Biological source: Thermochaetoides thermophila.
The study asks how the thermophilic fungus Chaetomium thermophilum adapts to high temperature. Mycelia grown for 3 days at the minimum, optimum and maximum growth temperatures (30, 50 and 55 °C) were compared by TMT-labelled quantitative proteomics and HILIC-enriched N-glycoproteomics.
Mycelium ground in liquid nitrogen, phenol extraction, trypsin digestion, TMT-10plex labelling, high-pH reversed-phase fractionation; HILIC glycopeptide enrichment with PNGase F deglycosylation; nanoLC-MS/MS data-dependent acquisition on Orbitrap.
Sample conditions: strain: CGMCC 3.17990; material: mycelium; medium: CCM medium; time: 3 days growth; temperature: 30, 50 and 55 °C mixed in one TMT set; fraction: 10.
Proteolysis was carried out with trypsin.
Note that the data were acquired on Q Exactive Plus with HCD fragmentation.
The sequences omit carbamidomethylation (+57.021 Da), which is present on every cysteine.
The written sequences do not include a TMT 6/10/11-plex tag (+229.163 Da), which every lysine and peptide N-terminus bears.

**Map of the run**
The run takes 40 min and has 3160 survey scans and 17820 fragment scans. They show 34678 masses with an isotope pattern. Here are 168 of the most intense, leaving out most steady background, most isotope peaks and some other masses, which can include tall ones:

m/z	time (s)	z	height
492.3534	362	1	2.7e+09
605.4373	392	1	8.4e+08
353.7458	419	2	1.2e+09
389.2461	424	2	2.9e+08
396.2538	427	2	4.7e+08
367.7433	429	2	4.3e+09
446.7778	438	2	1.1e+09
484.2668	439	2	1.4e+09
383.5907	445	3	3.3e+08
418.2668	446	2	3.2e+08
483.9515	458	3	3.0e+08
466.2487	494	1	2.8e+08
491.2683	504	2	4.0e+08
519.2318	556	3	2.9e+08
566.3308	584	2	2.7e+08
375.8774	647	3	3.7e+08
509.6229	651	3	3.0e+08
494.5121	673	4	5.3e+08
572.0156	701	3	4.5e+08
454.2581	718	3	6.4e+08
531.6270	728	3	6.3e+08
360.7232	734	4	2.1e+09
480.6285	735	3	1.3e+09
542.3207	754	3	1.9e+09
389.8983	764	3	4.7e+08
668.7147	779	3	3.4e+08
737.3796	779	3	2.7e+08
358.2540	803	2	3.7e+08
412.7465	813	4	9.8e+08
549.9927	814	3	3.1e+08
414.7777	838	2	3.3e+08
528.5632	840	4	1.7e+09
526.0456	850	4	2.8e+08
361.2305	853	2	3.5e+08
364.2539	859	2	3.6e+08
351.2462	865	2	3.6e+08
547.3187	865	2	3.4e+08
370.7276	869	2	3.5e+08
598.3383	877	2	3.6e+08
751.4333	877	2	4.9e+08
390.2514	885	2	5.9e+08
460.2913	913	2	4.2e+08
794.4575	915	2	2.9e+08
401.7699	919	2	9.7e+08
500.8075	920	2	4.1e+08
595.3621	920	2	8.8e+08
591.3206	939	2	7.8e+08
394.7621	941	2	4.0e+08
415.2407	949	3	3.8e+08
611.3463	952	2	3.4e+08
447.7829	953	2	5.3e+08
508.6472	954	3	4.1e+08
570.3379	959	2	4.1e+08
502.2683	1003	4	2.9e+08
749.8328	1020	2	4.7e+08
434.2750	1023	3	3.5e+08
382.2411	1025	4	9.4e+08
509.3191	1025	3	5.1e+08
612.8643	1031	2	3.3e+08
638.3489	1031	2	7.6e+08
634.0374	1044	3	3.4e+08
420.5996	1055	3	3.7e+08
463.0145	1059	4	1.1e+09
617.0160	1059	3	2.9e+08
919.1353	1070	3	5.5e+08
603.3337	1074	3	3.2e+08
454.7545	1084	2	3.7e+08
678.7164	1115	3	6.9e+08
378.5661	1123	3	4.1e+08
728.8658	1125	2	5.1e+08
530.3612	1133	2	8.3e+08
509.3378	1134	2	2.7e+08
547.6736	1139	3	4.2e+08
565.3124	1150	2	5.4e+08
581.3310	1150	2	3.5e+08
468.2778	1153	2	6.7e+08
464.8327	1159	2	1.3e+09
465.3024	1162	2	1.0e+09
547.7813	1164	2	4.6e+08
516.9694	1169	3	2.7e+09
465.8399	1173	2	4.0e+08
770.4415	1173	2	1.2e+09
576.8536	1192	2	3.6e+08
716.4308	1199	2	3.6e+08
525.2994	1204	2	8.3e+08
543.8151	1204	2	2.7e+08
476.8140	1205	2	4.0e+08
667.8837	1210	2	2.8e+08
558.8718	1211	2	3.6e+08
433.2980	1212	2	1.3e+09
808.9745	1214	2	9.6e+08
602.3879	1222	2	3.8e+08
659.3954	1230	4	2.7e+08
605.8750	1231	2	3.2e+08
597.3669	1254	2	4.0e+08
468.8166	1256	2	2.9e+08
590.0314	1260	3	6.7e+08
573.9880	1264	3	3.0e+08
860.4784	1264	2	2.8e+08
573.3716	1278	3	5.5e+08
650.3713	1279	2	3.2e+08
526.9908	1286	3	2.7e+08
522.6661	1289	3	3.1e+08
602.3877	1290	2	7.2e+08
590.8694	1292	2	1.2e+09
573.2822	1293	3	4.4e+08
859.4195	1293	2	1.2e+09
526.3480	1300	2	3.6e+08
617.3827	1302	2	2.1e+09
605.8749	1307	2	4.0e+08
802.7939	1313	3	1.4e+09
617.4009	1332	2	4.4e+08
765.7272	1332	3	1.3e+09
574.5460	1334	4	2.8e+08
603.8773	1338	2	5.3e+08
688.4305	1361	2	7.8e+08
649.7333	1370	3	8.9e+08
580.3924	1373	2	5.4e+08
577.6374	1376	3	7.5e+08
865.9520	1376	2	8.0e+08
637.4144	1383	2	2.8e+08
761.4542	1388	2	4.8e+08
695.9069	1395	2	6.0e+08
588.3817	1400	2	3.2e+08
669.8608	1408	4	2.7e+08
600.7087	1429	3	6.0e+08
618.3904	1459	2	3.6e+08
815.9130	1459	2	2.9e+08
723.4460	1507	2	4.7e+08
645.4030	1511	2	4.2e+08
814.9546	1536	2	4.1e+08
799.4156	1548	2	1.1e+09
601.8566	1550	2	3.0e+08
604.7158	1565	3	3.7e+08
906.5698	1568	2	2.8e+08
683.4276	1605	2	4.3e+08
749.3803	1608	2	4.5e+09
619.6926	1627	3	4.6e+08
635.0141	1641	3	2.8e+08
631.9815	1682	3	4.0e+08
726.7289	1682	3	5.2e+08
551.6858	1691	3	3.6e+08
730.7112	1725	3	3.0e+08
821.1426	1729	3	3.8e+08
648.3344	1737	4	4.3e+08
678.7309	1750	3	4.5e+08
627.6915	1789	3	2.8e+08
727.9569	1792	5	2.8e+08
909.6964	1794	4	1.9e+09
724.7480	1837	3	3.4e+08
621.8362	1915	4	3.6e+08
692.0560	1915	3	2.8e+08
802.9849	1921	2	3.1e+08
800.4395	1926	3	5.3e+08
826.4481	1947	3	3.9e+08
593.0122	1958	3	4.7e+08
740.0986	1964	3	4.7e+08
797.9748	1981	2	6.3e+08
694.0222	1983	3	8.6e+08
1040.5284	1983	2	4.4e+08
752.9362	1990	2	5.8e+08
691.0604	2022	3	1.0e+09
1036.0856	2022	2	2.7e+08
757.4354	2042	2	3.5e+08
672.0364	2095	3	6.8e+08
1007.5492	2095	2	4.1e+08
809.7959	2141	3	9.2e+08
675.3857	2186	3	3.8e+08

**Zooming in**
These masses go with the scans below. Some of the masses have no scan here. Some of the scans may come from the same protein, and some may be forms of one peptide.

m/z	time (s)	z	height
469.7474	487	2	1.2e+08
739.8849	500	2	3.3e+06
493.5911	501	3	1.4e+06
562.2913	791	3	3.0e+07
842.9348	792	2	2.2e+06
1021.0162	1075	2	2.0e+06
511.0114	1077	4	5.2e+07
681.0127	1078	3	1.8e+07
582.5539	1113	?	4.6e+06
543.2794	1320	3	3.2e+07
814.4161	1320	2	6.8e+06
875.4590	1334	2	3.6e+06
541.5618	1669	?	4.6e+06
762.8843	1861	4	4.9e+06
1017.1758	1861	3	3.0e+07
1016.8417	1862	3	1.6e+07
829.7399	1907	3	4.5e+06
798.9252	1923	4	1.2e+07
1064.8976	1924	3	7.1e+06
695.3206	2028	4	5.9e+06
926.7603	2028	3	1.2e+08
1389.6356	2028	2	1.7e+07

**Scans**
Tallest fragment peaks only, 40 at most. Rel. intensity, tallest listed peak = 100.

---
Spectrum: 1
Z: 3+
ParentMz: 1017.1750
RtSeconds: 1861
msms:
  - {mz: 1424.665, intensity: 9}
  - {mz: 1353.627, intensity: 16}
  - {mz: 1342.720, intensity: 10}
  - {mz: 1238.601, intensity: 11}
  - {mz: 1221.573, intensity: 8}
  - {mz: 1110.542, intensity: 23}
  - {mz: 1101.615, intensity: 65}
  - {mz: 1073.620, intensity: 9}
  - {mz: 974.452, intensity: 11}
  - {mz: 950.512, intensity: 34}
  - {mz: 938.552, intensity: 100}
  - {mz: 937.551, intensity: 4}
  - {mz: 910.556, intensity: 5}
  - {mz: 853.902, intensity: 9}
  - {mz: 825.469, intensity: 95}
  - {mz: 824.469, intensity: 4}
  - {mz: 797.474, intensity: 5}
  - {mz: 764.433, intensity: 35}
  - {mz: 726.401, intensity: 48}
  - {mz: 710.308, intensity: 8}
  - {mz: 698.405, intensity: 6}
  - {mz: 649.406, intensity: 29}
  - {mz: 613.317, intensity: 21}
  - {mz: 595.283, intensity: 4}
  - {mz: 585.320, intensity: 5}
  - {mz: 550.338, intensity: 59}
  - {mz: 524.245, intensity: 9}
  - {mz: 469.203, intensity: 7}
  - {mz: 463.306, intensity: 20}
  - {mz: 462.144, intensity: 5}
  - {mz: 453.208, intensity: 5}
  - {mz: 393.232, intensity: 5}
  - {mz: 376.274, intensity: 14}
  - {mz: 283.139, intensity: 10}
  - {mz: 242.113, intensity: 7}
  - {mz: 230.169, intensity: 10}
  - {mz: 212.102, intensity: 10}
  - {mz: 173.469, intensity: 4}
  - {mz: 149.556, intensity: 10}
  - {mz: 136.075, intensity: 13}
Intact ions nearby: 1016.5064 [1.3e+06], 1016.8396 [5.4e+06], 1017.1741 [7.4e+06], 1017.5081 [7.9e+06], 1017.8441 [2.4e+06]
Shortlist:
- YGYIVIYPGSPNAADQCWDVSSK as its M+1 isotope 0.99
Source protein: Carboxylic ester hydrolase (CTHT_0019650, G0S349, Chaetomium thermophilum)
Fragment ions:
938.552  b6
825.469  b5
1101.615  b7
550.338  y3
726.401  b4
764.433  y5
950.512  y6
649.406  y4
1110.542  y7
613.317  b3
463.306  y2
1353.627  y9
376.274  y1
136.075  Y immonium
974.452  y16^2
1238.601  y8
1342.720  b10
230.169  cleaved tag
212.102  int. PN
283.139  int. PNA
524.245  int. PGSPNA
853.902  y13^2
1073.620  a7
1424.665  y10
1221.573  y8-NH3
469.203  int. PNAAD
242.113  int. PGS
698.405  a4
797.474  a5
910.556  a6
462.144  int. CWD
393.232  b1
585.320  a3
453.208  int. PGSPN

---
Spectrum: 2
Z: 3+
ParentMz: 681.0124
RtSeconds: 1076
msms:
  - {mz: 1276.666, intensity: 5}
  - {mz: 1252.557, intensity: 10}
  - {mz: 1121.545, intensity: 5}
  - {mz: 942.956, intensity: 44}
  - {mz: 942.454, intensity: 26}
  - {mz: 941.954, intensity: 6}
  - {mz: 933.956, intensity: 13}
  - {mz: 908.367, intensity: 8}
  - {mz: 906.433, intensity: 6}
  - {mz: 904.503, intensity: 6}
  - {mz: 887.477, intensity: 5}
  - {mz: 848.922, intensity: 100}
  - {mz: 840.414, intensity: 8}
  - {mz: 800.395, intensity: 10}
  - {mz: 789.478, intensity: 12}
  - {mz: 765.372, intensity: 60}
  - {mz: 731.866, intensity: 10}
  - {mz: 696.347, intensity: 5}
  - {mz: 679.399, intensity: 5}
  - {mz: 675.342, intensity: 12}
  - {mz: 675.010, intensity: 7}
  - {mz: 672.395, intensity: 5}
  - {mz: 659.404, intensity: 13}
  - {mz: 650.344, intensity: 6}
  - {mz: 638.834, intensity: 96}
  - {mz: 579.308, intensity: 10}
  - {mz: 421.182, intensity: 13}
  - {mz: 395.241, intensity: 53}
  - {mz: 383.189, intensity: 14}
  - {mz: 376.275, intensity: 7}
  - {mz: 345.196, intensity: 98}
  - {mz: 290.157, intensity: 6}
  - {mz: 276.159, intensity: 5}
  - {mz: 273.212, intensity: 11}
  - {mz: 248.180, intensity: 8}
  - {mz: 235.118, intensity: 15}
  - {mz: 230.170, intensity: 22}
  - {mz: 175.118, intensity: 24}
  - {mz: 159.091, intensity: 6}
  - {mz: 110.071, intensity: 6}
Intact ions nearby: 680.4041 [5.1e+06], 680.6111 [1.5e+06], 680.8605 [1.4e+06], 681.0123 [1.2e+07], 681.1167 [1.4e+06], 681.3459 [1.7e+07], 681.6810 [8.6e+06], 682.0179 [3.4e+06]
Shortlist:
- DPHADWWDKQER 0.99
Source protein: NADH dehydrogenase (Ubiquinone)-like protein (CTHT_0000410, G0RXU4, Chaetomium thermophilum)
Fragment ions:
848.922  y11^2
345.196  b1
638.834  y7^2
765.372  b5
395.241  y4^2
175.118  y1
230.170  cleaved tag
235.118  int. PH
383.189  b5^2
933.956  b11^2
421.182  int. PHAD
789.478  y4
675.342  prec-NH3^3
731.866  y9^2
1252.557  b8
800.395  y10^2
579.308  b3
840.414  y11-NH3^2
675.010  prec-H2O^3
904.503  y5
650.344  b4
110.071  H immonium
290.157  b3^2
159.091  W immonium
1276.666  y7
696.347  y8^2
887.477  y5-NH3

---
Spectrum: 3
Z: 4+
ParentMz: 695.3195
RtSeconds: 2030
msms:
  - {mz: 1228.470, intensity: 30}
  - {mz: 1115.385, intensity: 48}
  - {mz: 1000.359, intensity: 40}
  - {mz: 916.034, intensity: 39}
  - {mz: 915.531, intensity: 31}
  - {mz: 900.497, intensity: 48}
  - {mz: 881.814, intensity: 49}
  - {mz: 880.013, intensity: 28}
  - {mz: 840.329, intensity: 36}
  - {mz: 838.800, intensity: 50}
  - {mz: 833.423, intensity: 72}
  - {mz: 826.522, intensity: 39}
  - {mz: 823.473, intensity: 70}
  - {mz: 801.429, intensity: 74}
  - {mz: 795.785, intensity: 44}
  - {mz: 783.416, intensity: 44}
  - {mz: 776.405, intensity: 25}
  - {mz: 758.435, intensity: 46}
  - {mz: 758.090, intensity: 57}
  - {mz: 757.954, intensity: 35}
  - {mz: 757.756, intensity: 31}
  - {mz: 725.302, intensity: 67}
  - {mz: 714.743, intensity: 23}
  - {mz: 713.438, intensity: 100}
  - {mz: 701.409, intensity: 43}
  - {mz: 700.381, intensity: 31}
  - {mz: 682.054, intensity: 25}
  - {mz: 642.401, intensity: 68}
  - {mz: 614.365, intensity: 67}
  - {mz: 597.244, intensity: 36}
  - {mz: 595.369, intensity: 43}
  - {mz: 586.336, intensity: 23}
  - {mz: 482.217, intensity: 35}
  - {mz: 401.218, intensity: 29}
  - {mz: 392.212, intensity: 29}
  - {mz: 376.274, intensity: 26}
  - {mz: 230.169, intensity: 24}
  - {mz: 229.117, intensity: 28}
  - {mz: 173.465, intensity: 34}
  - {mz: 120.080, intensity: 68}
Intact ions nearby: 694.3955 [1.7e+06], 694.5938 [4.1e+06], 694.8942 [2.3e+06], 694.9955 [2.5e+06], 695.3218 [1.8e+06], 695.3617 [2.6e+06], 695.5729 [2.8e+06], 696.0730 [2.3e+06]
Shortlist:
- VQENTVVEFFQLDCDGADCFR 0.99
Source protein: Carboxylic ester hydrolase (CTHT_0019650, G0S349, Chaetomium thermophilum)
Fragment ions:
801.429  b5
120.080  F immonium
725.302  y6
900.497  b6
1115.385  y9
783.416  b5-H2O
1000.359  y8
597.244  y4
840.329  y7
482.217  y3
700.381  b4
1228.470  y10
230.169  cleaved tag
586.336  b3

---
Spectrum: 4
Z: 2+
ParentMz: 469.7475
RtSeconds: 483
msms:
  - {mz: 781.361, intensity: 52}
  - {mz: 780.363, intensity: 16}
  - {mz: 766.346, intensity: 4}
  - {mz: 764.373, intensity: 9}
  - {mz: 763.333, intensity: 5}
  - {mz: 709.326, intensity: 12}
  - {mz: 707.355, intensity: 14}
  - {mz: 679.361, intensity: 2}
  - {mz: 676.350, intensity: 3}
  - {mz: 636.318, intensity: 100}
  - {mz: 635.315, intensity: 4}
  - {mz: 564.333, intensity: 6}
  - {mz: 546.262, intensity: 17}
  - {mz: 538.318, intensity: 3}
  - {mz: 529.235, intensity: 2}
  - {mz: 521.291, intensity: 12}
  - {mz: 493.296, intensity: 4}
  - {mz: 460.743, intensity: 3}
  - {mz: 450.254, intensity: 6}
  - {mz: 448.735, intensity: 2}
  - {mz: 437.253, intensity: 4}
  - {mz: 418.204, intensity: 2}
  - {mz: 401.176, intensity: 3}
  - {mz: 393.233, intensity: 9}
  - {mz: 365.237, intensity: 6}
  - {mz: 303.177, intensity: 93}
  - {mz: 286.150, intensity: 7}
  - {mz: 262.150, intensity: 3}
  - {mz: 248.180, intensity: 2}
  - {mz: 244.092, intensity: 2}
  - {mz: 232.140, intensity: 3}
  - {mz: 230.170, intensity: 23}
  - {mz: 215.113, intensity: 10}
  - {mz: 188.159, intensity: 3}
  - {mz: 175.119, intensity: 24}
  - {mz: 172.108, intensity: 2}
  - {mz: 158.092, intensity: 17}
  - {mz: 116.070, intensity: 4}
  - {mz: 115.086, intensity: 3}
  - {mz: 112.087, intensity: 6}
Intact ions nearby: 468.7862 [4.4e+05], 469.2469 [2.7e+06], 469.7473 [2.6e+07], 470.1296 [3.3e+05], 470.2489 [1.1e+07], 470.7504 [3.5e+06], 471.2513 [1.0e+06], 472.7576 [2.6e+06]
Shortlist:
- YGADAGR 0.99
Source protein: Carboxylic ester hydrolase (CTHT_0019650, G0S349, Chaetomium thermophilum)
Fragment ions:
636.318  b4
303.177  y3
175.119  y1
230.170  cleaved tag
158.092  y1-NH3
546.262  y6
707.355  b5
521.291  b3
215.113  y2-NH3
764.373  b6
393.233  b1
286.150  y3-NH3
365.237  a1
450.254  b2
112.087  R-NH3 immonium
493.296  a3
460.743  prec-H2O^2
232.140  y2
401.176  y4-NH3
244.092  int. GAD
679.361  a5
418.204  y4
529.235  y6-NH3

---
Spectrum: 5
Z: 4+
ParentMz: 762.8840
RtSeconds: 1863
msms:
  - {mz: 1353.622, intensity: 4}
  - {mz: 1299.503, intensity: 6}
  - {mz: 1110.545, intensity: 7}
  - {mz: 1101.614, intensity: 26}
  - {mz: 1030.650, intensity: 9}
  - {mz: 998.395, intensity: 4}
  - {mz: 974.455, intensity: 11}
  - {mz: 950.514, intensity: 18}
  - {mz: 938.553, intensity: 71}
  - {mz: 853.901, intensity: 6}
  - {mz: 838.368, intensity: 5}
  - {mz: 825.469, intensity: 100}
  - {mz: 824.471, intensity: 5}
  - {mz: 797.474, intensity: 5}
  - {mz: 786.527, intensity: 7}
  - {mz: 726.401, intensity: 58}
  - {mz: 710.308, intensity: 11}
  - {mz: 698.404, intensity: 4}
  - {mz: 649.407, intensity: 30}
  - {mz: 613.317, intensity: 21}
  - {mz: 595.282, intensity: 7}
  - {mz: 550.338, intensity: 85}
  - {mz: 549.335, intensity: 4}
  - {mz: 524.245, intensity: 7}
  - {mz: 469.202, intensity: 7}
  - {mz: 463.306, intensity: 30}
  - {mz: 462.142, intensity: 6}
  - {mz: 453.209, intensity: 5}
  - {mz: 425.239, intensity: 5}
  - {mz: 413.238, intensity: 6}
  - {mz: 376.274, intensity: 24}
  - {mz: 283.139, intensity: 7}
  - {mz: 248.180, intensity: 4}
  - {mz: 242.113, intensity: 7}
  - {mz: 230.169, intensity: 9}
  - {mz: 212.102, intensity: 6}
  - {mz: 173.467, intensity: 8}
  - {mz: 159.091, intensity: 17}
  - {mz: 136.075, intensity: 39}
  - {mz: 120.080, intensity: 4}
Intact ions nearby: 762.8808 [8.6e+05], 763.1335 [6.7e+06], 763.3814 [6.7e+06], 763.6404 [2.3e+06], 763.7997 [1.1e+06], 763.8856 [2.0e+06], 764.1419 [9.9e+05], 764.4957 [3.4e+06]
Shortlist:
- YGYIVIYPGSPNAADQCWDVSSK 0.99
Source protein: Carboxylic ester hydrolase (CTHT_0019650, G0S349, Chaetomium thermophilum)
Fragment ions:
825.469  b5
550.338  y3
938.553  b6
726.401  b4
136.075  Y immonium
649.407  y4
463.306  y2
1101.614  b7
376.274  y1
613.317  b3
950.514  y6
159.091  W immonium
974.455  y16^2
230.169  cleaved tag
1110.545  y7
242.113  int. PGS
524.245  int. PGSPNA
469.202  int. PNAAD
283.139  int. PNA
853.901  y13^2
212.102  int. PN
462.142  int. CWD
797.474  a5
453.209  int. PGSPN
698.404  a4
1353.622  y9

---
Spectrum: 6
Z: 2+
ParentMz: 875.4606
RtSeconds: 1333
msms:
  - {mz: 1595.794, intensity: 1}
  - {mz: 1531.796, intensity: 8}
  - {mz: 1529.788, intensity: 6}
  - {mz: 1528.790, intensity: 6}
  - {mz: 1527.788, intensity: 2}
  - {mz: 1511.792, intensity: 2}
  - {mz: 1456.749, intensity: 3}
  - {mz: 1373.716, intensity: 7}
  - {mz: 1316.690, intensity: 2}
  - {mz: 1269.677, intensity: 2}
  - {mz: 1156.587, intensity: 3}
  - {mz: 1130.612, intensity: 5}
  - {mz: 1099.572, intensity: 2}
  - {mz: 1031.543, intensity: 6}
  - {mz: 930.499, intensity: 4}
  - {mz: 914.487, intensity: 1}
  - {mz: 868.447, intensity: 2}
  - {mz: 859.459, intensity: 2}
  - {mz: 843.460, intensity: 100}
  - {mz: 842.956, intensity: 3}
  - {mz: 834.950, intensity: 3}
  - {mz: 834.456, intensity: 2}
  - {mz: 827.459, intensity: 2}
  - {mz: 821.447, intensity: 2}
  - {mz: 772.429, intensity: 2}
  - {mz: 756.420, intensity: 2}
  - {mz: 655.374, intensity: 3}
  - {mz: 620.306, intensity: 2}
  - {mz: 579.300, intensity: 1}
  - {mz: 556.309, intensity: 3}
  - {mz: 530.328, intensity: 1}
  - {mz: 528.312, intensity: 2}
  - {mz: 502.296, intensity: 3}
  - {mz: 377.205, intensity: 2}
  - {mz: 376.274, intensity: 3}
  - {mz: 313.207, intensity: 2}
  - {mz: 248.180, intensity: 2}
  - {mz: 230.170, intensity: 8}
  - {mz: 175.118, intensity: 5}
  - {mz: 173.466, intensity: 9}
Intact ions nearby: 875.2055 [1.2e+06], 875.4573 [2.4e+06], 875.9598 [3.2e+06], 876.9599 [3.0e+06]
Shortlist:
- M[Oxidation]GWVTASNQIIER 0.99
Source protein: aromatic-amino-acid transaminase (CTHT_0057710, G0SCM0, Chaetomium thermophilum)
Fragment ions:
843.460  prec-CH4SO^2
230.170  cleaved tag
1373.716  y12
1031.543  y9
1130.612  y10
175.118  y1
930.499  y8
556.309  b3-CH4SO
1156.587  b9-CH4SO
655.374  b4-CH4SO
1269.677  b10-CH4SO
756.420  b5-CH4SO
1316.690  y11
772.429  y6
827.459  b6-CH4SO
859.459  y7
377.205  b1
620.306  b3
1511.792  b12-CH4SO
914.487  b7-CH4SO
530.328  y4

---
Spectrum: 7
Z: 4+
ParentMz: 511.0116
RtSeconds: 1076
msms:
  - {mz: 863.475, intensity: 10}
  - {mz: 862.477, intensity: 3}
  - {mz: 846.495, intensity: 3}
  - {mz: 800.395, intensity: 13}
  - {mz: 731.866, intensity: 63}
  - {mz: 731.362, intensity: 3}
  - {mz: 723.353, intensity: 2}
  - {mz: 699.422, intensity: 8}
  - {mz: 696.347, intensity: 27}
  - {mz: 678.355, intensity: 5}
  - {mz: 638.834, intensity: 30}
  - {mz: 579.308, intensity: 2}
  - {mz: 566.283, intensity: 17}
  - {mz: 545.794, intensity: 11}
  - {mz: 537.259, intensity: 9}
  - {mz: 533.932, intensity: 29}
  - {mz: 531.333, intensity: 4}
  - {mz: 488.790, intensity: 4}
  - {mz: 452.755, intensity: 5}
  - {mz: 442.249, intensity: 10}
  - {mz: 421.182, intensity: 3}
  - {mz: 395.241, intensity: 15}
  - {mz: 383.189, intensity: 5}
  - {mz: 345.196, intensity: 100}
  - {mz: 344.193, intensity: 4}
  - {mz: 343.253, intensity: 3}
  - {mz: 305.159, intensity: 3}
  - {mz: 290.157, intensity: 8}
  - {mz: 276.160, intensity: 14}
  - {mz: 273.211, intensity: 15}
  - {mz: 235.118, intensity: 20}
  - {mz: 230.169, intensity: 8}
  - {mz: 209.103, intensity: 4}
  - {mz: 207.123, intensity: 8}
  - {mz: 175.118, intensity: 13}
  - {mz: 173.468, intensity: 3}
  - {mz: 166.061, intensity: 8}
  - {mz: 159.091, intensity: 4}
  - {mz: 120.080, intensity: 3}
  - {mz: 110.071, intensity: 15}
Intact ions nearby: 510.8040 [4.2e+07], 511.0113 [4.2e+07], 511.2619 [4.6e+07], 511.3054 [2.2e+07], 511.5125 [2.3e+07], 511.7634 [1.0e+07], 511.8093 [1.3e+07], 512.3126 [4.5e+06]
The same neutral mass as scan 2, in a different charge state and at about the same time. Shared peaks include that scan's b3^2, b5^2, y1, y4^2, y7^2, y8^2, y9^2 and y10^2.
Shortlist:
- DPHADWWDKQER 0.99
Source protein: NADH dehydrogenase (Ubiquinone)-like protein (CTHT_0000410, G0RXU4, Chaetomium thermophilum)
Fragment ions:
345.196  b1
731.866  y9^2
638.834  y7^2
533.932  y10^3
696.347  y8^2
235.118  int. PH
566.283  y11^3
110.071  H immonium
395.241  y4^2
175.118  y1
800.395  y10^2
545.794  y6^2
442.249  b2
207.123  int. PH-CO
230.169  cleaved tag
290.157  b3^2
452.755  y5^2
383.189  b5^2
159.091  W immonium
209.103  int. HA
421.182  int. PHAD
579.308  b3
723.353  y9-NH3^2
Probable second peptide in the scan: ISTPAFR (2+, m/z 510.80): b3 531.333, y6 678.355, b5 699.422, b6 846.495

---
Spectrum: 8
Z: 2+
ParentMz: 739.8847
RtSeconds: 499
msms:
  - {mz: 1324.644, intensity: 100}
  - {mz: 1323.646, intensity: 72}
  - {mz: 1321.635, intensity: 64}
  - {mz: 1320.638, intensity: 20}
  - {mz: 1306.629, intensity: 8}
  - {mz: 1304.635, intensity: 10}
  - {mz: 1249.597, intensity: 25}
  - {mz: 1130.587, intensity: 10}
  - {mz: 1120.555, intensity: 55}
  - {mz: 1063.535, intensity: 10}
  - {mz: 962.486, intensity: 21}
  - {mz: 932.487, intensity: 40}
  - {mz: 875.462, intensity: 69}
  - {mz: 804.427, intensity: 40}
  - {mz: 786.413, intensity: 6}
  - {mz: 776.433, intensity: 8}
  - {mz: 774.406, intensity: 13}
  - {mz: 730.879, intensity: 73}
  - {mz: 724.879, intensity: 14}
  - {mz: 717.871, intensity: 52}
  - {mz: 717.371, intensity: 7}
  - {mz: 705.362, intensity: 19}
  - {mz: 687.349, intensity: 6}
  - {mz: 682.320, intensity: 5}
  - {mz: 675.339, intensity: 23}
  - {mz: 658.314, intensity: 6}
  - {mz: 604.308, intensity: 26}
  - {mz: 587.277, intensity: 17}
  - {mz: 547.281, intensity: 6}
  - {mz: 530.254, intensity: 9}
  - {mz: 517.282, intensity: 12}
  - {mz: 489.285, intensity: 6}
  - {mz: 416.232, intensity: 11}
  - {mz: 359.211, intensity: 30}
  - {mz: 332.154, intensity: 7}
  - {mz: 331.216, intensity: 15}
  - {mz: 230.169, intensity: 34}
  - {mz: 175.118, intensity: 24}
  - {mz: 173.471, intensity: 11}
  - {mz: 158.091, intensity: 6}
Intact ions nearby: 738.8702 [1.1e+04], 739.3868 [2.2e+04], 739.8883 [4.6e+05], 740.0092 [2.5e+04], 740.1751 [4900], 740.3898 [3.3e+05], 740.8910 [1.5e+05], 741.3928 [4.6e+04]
Shortlist:
- EGTSTVAGPTSSR 0.99
Source protein: Cytochrome b561 domain-containing protein (CTHT_0026070, G0S6A6, Chaetomium thermophilum)
Fragment ions:
730.879  prec-H2O^2
875.462  b7
1120.555  y12
932.487  b8
804.427  b6
230.169  cleaved tag
359.211  b1
604.308  b4
175.118  y1
675.339  y7
962.486  y10
705.362  b5
587.277  y6-NH3
331.216  a1
774.406  y8
517.282  b3
416.232  b2
1130.587  b10
1063.535  y11
530.254  y5-NH3
776.433  a6
332.154  y3-NH3
489.285  a3
547.281  y5
687.349  b5-H2O
158.091  y1-NH3
786.413  b6-H2O
658.314  y7-NH3

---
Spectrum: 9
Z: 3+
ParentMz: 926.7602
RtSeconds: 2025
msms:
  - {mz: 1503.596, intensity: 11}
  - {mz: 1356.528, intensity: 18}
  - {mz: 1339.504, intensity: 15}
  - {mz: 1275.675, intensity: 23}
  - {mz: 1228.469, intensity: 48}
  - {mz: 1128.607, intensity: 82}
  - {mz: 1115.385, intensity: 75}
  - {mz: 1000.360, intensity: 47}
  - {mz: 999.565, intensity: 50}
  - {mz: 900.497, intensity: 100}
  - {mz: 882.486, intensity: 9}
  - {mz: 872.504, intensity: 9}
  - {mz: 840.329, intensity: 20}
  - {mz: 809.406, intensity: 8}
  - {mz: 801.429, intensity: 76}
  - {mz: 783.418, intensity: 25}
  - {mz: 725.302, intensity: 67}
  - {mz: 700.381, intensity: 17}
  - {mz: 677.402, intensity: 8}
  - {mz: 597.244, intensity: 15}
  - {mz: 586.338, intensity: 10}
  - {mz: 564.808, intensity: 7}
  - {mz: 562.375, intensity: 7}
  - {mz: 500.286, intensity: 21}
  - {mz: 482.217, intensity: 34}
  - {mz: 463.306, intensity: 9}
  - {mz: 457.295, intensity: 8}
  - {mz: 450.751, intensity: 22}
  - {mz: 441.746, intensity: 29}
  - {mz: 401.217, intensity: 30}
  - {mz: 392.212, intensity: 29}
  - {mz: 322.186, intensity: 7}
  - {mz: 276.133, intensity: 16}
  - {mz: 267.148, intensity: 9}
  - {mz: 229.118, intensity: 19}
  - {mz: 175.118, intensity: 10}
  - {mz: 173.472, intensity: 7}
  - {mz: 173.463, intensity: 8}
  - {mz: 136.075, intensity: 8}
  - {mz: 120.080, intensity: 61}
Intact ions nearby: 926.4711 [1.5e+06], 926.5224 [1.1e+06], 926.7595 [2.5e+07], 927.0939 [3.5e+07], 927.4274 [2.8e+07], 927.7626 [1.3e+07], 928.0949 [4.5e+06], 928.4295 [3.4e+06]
Same neutral mass as scan 3, in a different charge state and at about the same time. Recurring here: that scan's b6, y3, y4, y6, y7, y8, y9 and y10.
Shortlist:
- VQENTVVEFFQLDCDGADCFR 0.99
Source protein: Carboxylic ester hydrolase (CTHT_0019650, G0S349, Chaetomium thermophilum)
Fragment ions:
900.497  b6
1128.607  b8
801.429  b5
1115.385  y9
725.302  y6
120.080  F immonium
999.565  b7
1228.469  y10
1000.360  y8
482.217  y3
783.418  b5-H2O
1275.675  b9
840.329  y7
229.118  int. VE
1356.528  y11
700.381  b4
276.133  int. FQ
597.244  y4
1339.504  y11-NH3
1503.596  y12
175.118  y1
586.338  b3
872.504  a6
882.486  b6-H2O
457.295  b2
322.186  y2

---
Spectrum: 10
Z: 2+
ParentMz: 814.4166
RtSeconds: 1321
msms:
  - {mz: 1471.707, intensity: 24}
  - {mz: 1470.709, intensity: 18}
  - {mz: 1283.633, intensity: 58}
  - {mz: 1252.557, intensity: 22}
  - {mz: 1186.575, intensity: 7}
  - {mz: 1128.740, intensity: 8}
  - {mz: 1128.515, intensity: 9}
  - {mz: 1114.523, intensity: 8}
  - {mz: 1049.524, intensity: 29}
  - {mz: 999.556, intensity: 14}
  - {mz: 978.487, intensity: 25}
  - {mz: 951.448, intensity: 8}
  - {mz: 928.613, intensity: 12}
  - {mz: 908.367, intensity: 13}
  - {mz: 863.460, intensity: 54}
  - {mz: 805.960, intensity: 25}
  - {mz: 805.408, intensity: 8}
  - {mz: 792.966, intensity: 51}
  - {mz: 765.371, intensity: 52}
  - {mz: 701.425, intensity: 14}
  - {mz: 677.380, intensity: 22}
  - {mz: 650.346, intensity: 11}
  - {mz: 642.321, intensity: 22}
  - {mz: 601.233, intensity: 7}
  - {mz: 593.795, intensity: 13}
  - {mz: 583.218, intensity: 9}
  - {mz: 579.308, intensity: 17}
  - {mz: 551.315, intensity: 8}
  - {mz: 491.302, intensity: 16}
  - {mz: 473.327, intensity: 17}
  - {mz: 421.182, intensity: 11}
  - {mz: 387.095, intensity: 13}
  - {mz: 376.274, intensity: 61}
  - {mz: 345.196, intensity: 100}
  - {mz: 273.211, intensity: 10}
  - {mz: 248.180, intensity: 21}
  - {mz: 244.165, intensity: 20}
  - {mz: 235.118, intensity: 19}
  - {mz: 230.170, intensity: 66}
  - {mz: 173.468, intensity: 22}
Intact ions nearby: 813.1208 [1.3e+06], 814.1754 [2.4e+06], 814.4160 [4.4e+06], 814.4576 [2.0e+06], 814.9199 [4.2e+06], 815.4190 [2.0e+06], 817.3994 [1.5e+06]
Compared with scan 2, the neutral mass is about 413.20 Da lighter. The peaks in common include scan 2's b1, b3, b4, b5 and b8. Shifted by that mass, divided by the ion's charge: scan 2's y4 to 376.274 (y1 here), y5 to 491.302 (y2 here), y7 to 863.460 (y4 here), y10^2 to 593.795 (y7^2 here), y11^2 to 642.321 (y8^2 here).
Shortlist:
- DPHADWWDK 0.99
Source protein: NADH dehydrogenase (Ubiquinone)-like protein (CTHT_0000410, G0RXU4, Chaetomium thermophilum)
Fragment ions:
345.196  b1
230.170  cleaved tag
376.274  y1
1283.633  y8
863.460  y4
765.371  b5
1049.524  y6
978.487  y5
642.321  y8^2
1252.557  b8
677.380  y3
235.118  int. PH
579.308  b3
491.302  y2
593.795  y7^2
650.346  b4
421.182  int. PHAD
951.448  b6
551.315  a3
805.408  prec-H2O^2
1186.575  y7

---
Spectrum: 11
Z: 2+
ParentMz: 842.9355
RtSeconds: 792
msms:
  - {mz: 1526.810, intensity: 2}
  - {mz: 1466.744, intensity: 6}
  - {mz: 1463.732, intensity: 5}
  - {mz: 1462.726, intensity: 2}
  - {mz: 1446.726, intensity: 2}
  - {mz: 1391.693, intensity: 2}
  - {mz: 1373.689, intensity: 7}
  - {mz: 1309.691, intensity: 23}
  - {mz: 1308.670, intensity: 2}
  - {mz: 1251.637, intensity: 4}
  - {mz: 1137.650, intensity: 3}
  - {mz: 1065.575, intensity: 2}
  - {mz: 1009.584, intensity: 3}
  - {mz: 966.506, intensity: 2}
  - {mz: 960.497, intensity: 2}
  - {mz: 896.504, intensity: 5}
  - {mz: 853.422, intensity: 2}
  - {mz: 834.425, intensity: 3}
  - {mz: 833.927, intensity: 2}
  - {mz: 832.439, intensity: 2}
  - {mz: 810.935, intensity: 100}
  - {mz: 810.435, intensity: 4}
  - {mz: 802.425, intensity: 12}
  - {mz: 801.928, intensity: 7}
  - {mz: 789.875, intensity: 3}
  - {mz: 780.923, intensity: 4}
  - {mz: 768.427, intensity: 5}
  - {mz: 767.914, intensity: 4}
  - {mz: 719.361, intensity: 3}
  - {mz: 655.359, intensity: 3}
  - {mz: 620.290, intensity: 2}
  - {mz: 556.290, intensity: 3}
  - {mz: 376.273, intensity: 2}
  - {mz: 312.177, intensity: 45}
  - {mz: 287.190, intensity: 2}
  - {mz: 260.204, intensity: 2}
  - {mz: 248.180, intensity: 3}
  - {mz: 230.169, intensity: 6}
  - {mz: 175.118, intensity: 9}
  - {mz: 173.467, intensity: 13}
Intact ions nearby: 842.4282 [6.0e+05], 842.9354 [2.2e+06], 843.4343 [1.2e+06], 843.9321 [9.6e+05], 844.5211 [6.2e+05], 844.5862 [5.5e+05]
Shortlist:
- GM[Oxidation]GEVIQLQGDHR 0.99
Source protein: SUI1 domain-containing protein (CTHT_0011990, G0S115, Chaetomium thermophilum)
Fragment ions:
810.935  prec-CH4SO^2
312.177  y2
1309.691  b11-CH4SO
175.118  y1
1373.689  b11
230.169  cleaved tag
896.504  b7-CH4SO
1251.637  y11
834.425  prec-NH3^2
655.359  b5-CH4SO
719.361  b5
1009.584  b8-CH4SO
556.290  b4-CH4SO
1065.575  y9
853.422  y7
620.290  b4
287.190  b1
960.497  b7
833.927  prec-H2O^2
832.439  b6
966.506  y8

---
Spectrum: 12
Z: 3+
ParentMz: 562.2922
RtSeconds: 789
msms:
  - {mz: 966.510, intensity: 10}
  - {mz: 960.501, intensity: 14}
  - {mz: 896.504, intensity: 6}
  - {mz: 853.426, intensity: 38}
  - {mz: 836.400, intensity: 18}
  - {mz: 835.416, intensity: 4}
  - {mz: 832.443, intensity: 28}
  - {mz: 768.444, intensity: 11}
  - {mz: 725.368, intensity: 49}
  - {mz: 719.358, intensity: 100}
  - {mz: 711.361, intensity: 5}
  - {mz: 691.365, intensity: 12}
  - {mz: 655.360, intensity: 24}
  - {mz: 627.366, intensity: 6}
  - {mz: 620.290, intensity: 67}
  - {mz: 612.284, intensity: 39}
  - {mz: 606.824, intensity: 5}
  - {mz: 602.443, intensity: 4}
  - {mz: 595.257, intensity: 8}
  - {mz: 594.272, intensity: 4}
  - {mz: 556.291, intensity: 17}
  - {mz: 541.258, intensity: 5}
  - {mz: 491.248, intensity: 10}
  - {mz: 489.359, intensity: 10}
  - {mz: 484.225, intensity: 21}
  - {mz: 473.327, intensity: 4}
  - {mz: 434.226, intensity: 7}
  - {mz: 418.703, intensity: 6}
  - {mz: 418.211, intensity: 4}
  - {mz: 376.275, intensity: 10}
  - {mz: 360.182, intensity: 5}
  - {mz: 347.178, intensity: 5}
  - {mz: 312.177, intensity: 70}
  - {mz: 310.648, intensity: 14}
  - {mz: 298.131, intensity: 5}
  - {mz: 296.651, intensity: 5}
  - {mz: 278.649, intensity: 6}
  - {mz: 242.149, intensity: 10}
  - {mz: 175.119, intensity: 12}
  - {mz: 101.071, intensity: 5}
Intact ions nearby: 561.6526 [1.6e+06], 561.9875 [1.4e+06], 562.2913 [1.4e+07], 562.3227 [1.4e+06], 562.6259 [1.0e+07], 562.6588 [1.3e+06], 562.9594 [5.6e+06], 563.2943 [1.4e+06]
The same neutral mass as scan 11, in a different charge state and at about the same time. The peaks in common include scan 11's b4, b5, b6, b7, y1, y2, y7 and y8.
Shortlist:
- GM[Oxidation]GEVIQLQGDHR 0.99
Source protein: SUI1 domain-containing protein (CTHT_0011990, G0S115, Chaetomium thermophilum)
Fragment ions:
719.358  b5
312.177  y2
620.290  b4
725.368  y6
612.284  y5
853.426  y7
832.443  b6
655.360  b5-CH4SO
484.225  y4
836.400  y7-NH3
556.291  prec-H2O^3
960.501  b7
175.119  y1
691.365  a5
768.444  b6-CH4SO
242.149  int. IQ
491.248  b3
966.510  y8
595.257  y5-NH3
434.226  b2
418.703  y7-NH3^2
896.504  b7-CH4SO
298.131  y5-NH3^2
101.071  Q immonium
835.416  y7-H2O
594.272  y5-H2O
418.211  y7-H2O^2

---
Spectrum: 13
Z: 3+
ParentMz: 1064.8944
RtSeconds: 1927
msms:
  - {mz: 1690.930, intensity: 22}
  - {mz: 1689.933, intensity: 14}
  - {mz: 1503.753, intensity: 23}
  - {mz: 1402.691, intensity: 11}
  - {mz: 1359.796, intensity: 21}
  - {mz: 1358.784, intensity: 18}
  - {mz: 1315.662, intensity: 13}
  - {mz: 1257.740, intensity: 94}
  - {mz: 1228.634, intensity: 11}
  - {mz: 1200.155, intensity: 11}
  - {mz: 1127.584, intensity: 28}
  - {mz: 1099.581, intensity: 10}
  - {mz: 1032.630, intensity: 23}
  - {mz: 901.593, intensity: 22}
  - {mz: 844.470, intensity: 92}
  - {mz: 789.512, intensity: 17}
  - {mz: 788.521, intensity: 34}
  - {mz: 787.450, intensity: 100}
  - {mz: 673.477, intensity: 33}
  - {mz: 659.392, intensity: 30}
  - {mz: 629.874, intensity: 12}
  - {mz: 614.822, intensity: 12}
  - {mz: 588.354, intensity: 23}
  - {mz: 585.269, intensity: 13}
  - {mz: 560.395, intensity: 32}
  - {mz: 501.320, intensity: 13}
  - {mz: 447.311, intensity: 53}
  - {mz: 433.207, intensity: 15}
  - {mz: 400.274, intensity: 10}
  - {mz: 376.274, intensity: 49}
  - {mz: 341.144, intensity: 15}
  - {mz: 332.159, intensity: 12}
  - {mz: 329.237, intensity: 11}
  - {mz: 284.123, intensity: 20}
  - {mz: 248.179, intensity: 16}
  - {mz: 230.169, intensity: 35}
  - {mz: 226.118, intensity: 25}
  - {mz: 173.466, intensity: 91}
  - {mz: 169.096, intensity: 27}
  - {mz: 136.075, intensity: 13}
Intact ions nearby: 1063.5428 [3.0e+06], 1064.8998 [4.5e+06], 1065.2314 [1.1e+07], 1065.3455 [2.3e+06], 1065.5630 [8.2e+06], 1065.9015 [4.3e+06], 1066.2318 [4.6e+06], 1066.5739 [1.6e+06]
Shortlist:
- VATSAQGPGETSSTPAYTPQMLDLLAK 0.99
Source protein: Signal peptidase complex subunit 2 (CTHT_0009190, G0S091, Chaetomium thermophilum)
Fragment ions:
787.450  b6
1257.740  y9
844.470  b7
447.311  y2
376.274  y1
230.169  cleaved tag
673.477  y4
560.395  y3
659.392  b5
1127.584  b10
169.096  int. PA
226.118  int. PQ
588.354  b4
1503.753  b14
1032.630  y7
1690.930  y13+i
901.593  y6
1359.796  y10+i
284.123  int. PGE
1358.784  y10
341.144  int. GPGE
433.207  int. TPAY
1689.933  y13
136.075  Y immonium
1315.662  b12
501.320  b3
585.269  int. PQMLD
332.159  int. PAY
1228.634  b11
329.237  b1
1402.691  b13
400.274  b2

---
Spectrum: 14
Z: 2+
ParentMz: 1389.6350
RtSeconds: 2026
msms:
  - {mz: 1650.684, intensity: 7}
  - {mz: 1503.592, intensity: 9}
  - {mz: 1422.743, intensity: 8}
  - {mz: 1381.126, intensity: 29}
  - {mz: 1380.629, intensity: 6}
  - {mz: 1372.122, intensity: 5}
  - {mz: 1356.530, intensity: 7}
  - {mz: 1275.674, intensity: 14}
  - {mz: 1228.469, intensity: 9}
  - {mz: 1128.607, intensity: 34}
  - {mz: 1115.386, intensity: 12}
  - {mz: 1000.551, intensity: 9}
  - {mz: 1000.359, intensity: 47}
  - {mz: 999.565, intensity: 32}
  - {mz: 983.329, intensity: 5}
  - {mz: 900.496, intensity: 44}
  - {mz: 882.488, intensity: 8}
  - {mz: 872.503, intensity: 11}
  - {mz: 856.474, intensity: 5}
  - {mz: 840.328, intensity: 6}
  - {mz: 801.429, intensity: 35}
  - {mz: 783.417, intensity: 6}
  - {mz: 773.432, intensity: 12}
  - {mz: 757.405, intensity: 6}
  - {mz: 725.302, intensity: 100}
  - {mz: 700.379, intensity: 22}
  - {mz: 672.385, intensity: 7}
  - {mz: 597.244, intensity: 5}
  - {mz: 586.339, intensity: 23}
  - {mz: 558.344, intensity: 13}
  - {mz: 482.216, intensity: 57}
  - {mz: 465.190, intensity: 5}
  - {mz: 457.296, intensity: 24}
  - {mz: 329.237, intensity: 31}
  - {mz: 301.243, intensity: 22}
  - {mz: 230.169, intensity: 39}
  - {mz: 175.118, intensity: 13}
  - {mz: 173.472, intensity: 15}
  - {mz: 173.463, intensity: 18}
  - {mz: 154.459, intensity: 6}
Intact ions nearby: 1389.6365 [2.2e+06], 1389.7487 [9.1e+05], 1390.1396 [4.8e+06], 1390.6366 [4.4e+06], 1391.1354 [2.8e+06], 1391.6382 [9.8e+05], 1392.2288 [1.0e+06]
Same neutral mass as scan 9, in a different charge state and at about the same time. Shared peaks include that scan's y4, y6, y7, y8, y9, y10, y11 and y12.
Shortlist:
- VQENTVVEFFQLDCDGADCFR 0.99
Source protein: Carboxylic ester hydrolase (CTHT_0019650, G0S349, Chaetomium thermophilum)
Fragment ions:
725.302  y6
482.216  y3
1000.359  y8
900.496  b6
230.169  cleaved tag
801.429  b5
1128.607  b8
999.565  b7
329.237  b1
1381.126  prec-NH3^2
457.296  b2
586.339  b3
700.379  b4
301.243  a1
1275.674  b9
175.118  y1
558.344  a3
1115.386  y9
773.432  a5
872.503  a6
1503.592  y12
1228.469  y10
882.488  b6-H2O
1422.743  b10
1356.530  y11
672.385  a4
840.328  y7
1380.629  prec-H2O^2
783.417  b5-H2O
465.190  y3-NH3
597.244  y4
983.329  y8-NH3

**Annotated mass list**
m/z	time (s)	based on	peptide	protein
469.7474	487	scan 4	YGADAGR	Carboxylic ester hydrolase (G0S349)
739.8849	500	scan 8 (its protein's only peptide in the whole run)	EGTSTVAGPTSSR	Cytochrome b561 domain-containing protein (G0S6A6) (rests on one peptide)
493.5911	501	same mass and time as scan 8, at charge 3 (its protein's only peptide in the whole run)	EGTSTVAGPTSSR	Cytochrome b561 domain-containing protein (G0S6A6) (rests on one peptide)
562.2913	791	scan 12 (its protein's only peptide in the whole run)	GM[Oxidation]GEVIQLQGDHR	SUI1 domain-containing protein (G0S115) (rests on one peptide)
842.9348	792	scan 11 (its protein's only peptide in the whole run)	GM[Oxidation]GEVIQLQGDHR	SUI1 domain-containing protein (G0S115) (rests on one peptide)
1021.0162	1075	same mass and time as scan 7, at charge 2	DPHADWWDKQER	NADH dehydrogenase (Ubiquinone)-like protein (G0RXU4)
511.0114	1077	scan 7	DPHADWWDKQER	NADH dehydrogenase (Ubiquinone)-like protein (G0RXU4)
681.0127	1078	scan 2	DPHADWWDKQER	NADH dehydrogenase (Ubiquinone)-like protein (G0RXU4)
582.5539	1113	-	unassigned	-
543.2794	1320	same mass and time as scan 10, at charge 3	DPHADWWDK	NADH dehydrogenase (Ubiquinone)-like protein (G0RXU4)
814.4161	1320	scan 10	DPHADWWDK	NADH dehydrogenase (Ubiquinone)-like protein (G0RXU4)
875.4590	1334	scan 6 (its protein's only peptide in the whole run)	M[Oxidation]GWVTASNQIIER	aromatic-amino-acid transaminase (G0SCM0) (rests on one peptide)
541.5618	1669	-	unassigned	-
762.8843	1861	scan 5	YGYIVIYPGSPNAADQCWDVSSK	Carboxylic ester hydrolase (G0S349)
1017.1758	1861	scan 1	YGYIVIYPGSPNAADQCWDVSSK as its M+1 isotope	Carboxylic ester hydrolase (G0S349)
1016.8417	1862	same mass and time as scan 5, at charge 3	YGYIVIYPGSPNAADQCWDVSSK	Carboxylic ester hydrolase (G0S349)
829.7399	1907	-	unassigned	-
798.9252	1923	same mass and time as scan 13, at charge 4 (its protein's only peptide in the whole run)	VATSAQGPGETSSTPAYTPQMLDLLAK	Signal peptidase complex subunit 2 (G0S091) (rests on one peptide)
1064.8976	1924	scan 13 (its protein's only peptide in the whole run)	VATSAQGPGETSSTPAYTPQMLDLLAK	Signal peptidase complex subunit 2 (G0S091) (rests on one peptide)
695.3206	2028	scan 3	VQENTVVEFFQLDCDGADCFR	Carboxylic ester hydrolase (G0S349)
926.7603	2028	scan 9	VQENTVVEFFQLDCDGADCFR	Carboxylic ester hydrolase (G0S349)
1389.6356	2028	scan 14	VQENTVVEFFQLDCDGADCFR	Carboxylic ester hydrolase (G0S349)

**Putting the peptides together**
- Scans 1, 3, 4, 5, 9 and 14: 3 peptides of Carboxylic ester hydrolase (CTHT_0019650, G0S349, Chaetomium thermophilum). These scans cover residues 78-100, 125-131 and 284-304 of its 395 residues.
- Scans 2, 7 and 10: 2 peptides of NADH dehydrogenase (Ubiquinone)-like protein (CTHT_0000410, G0RXU4, Chaetomium thermophilum). These scans cover residues 79-90 of its 821 residues.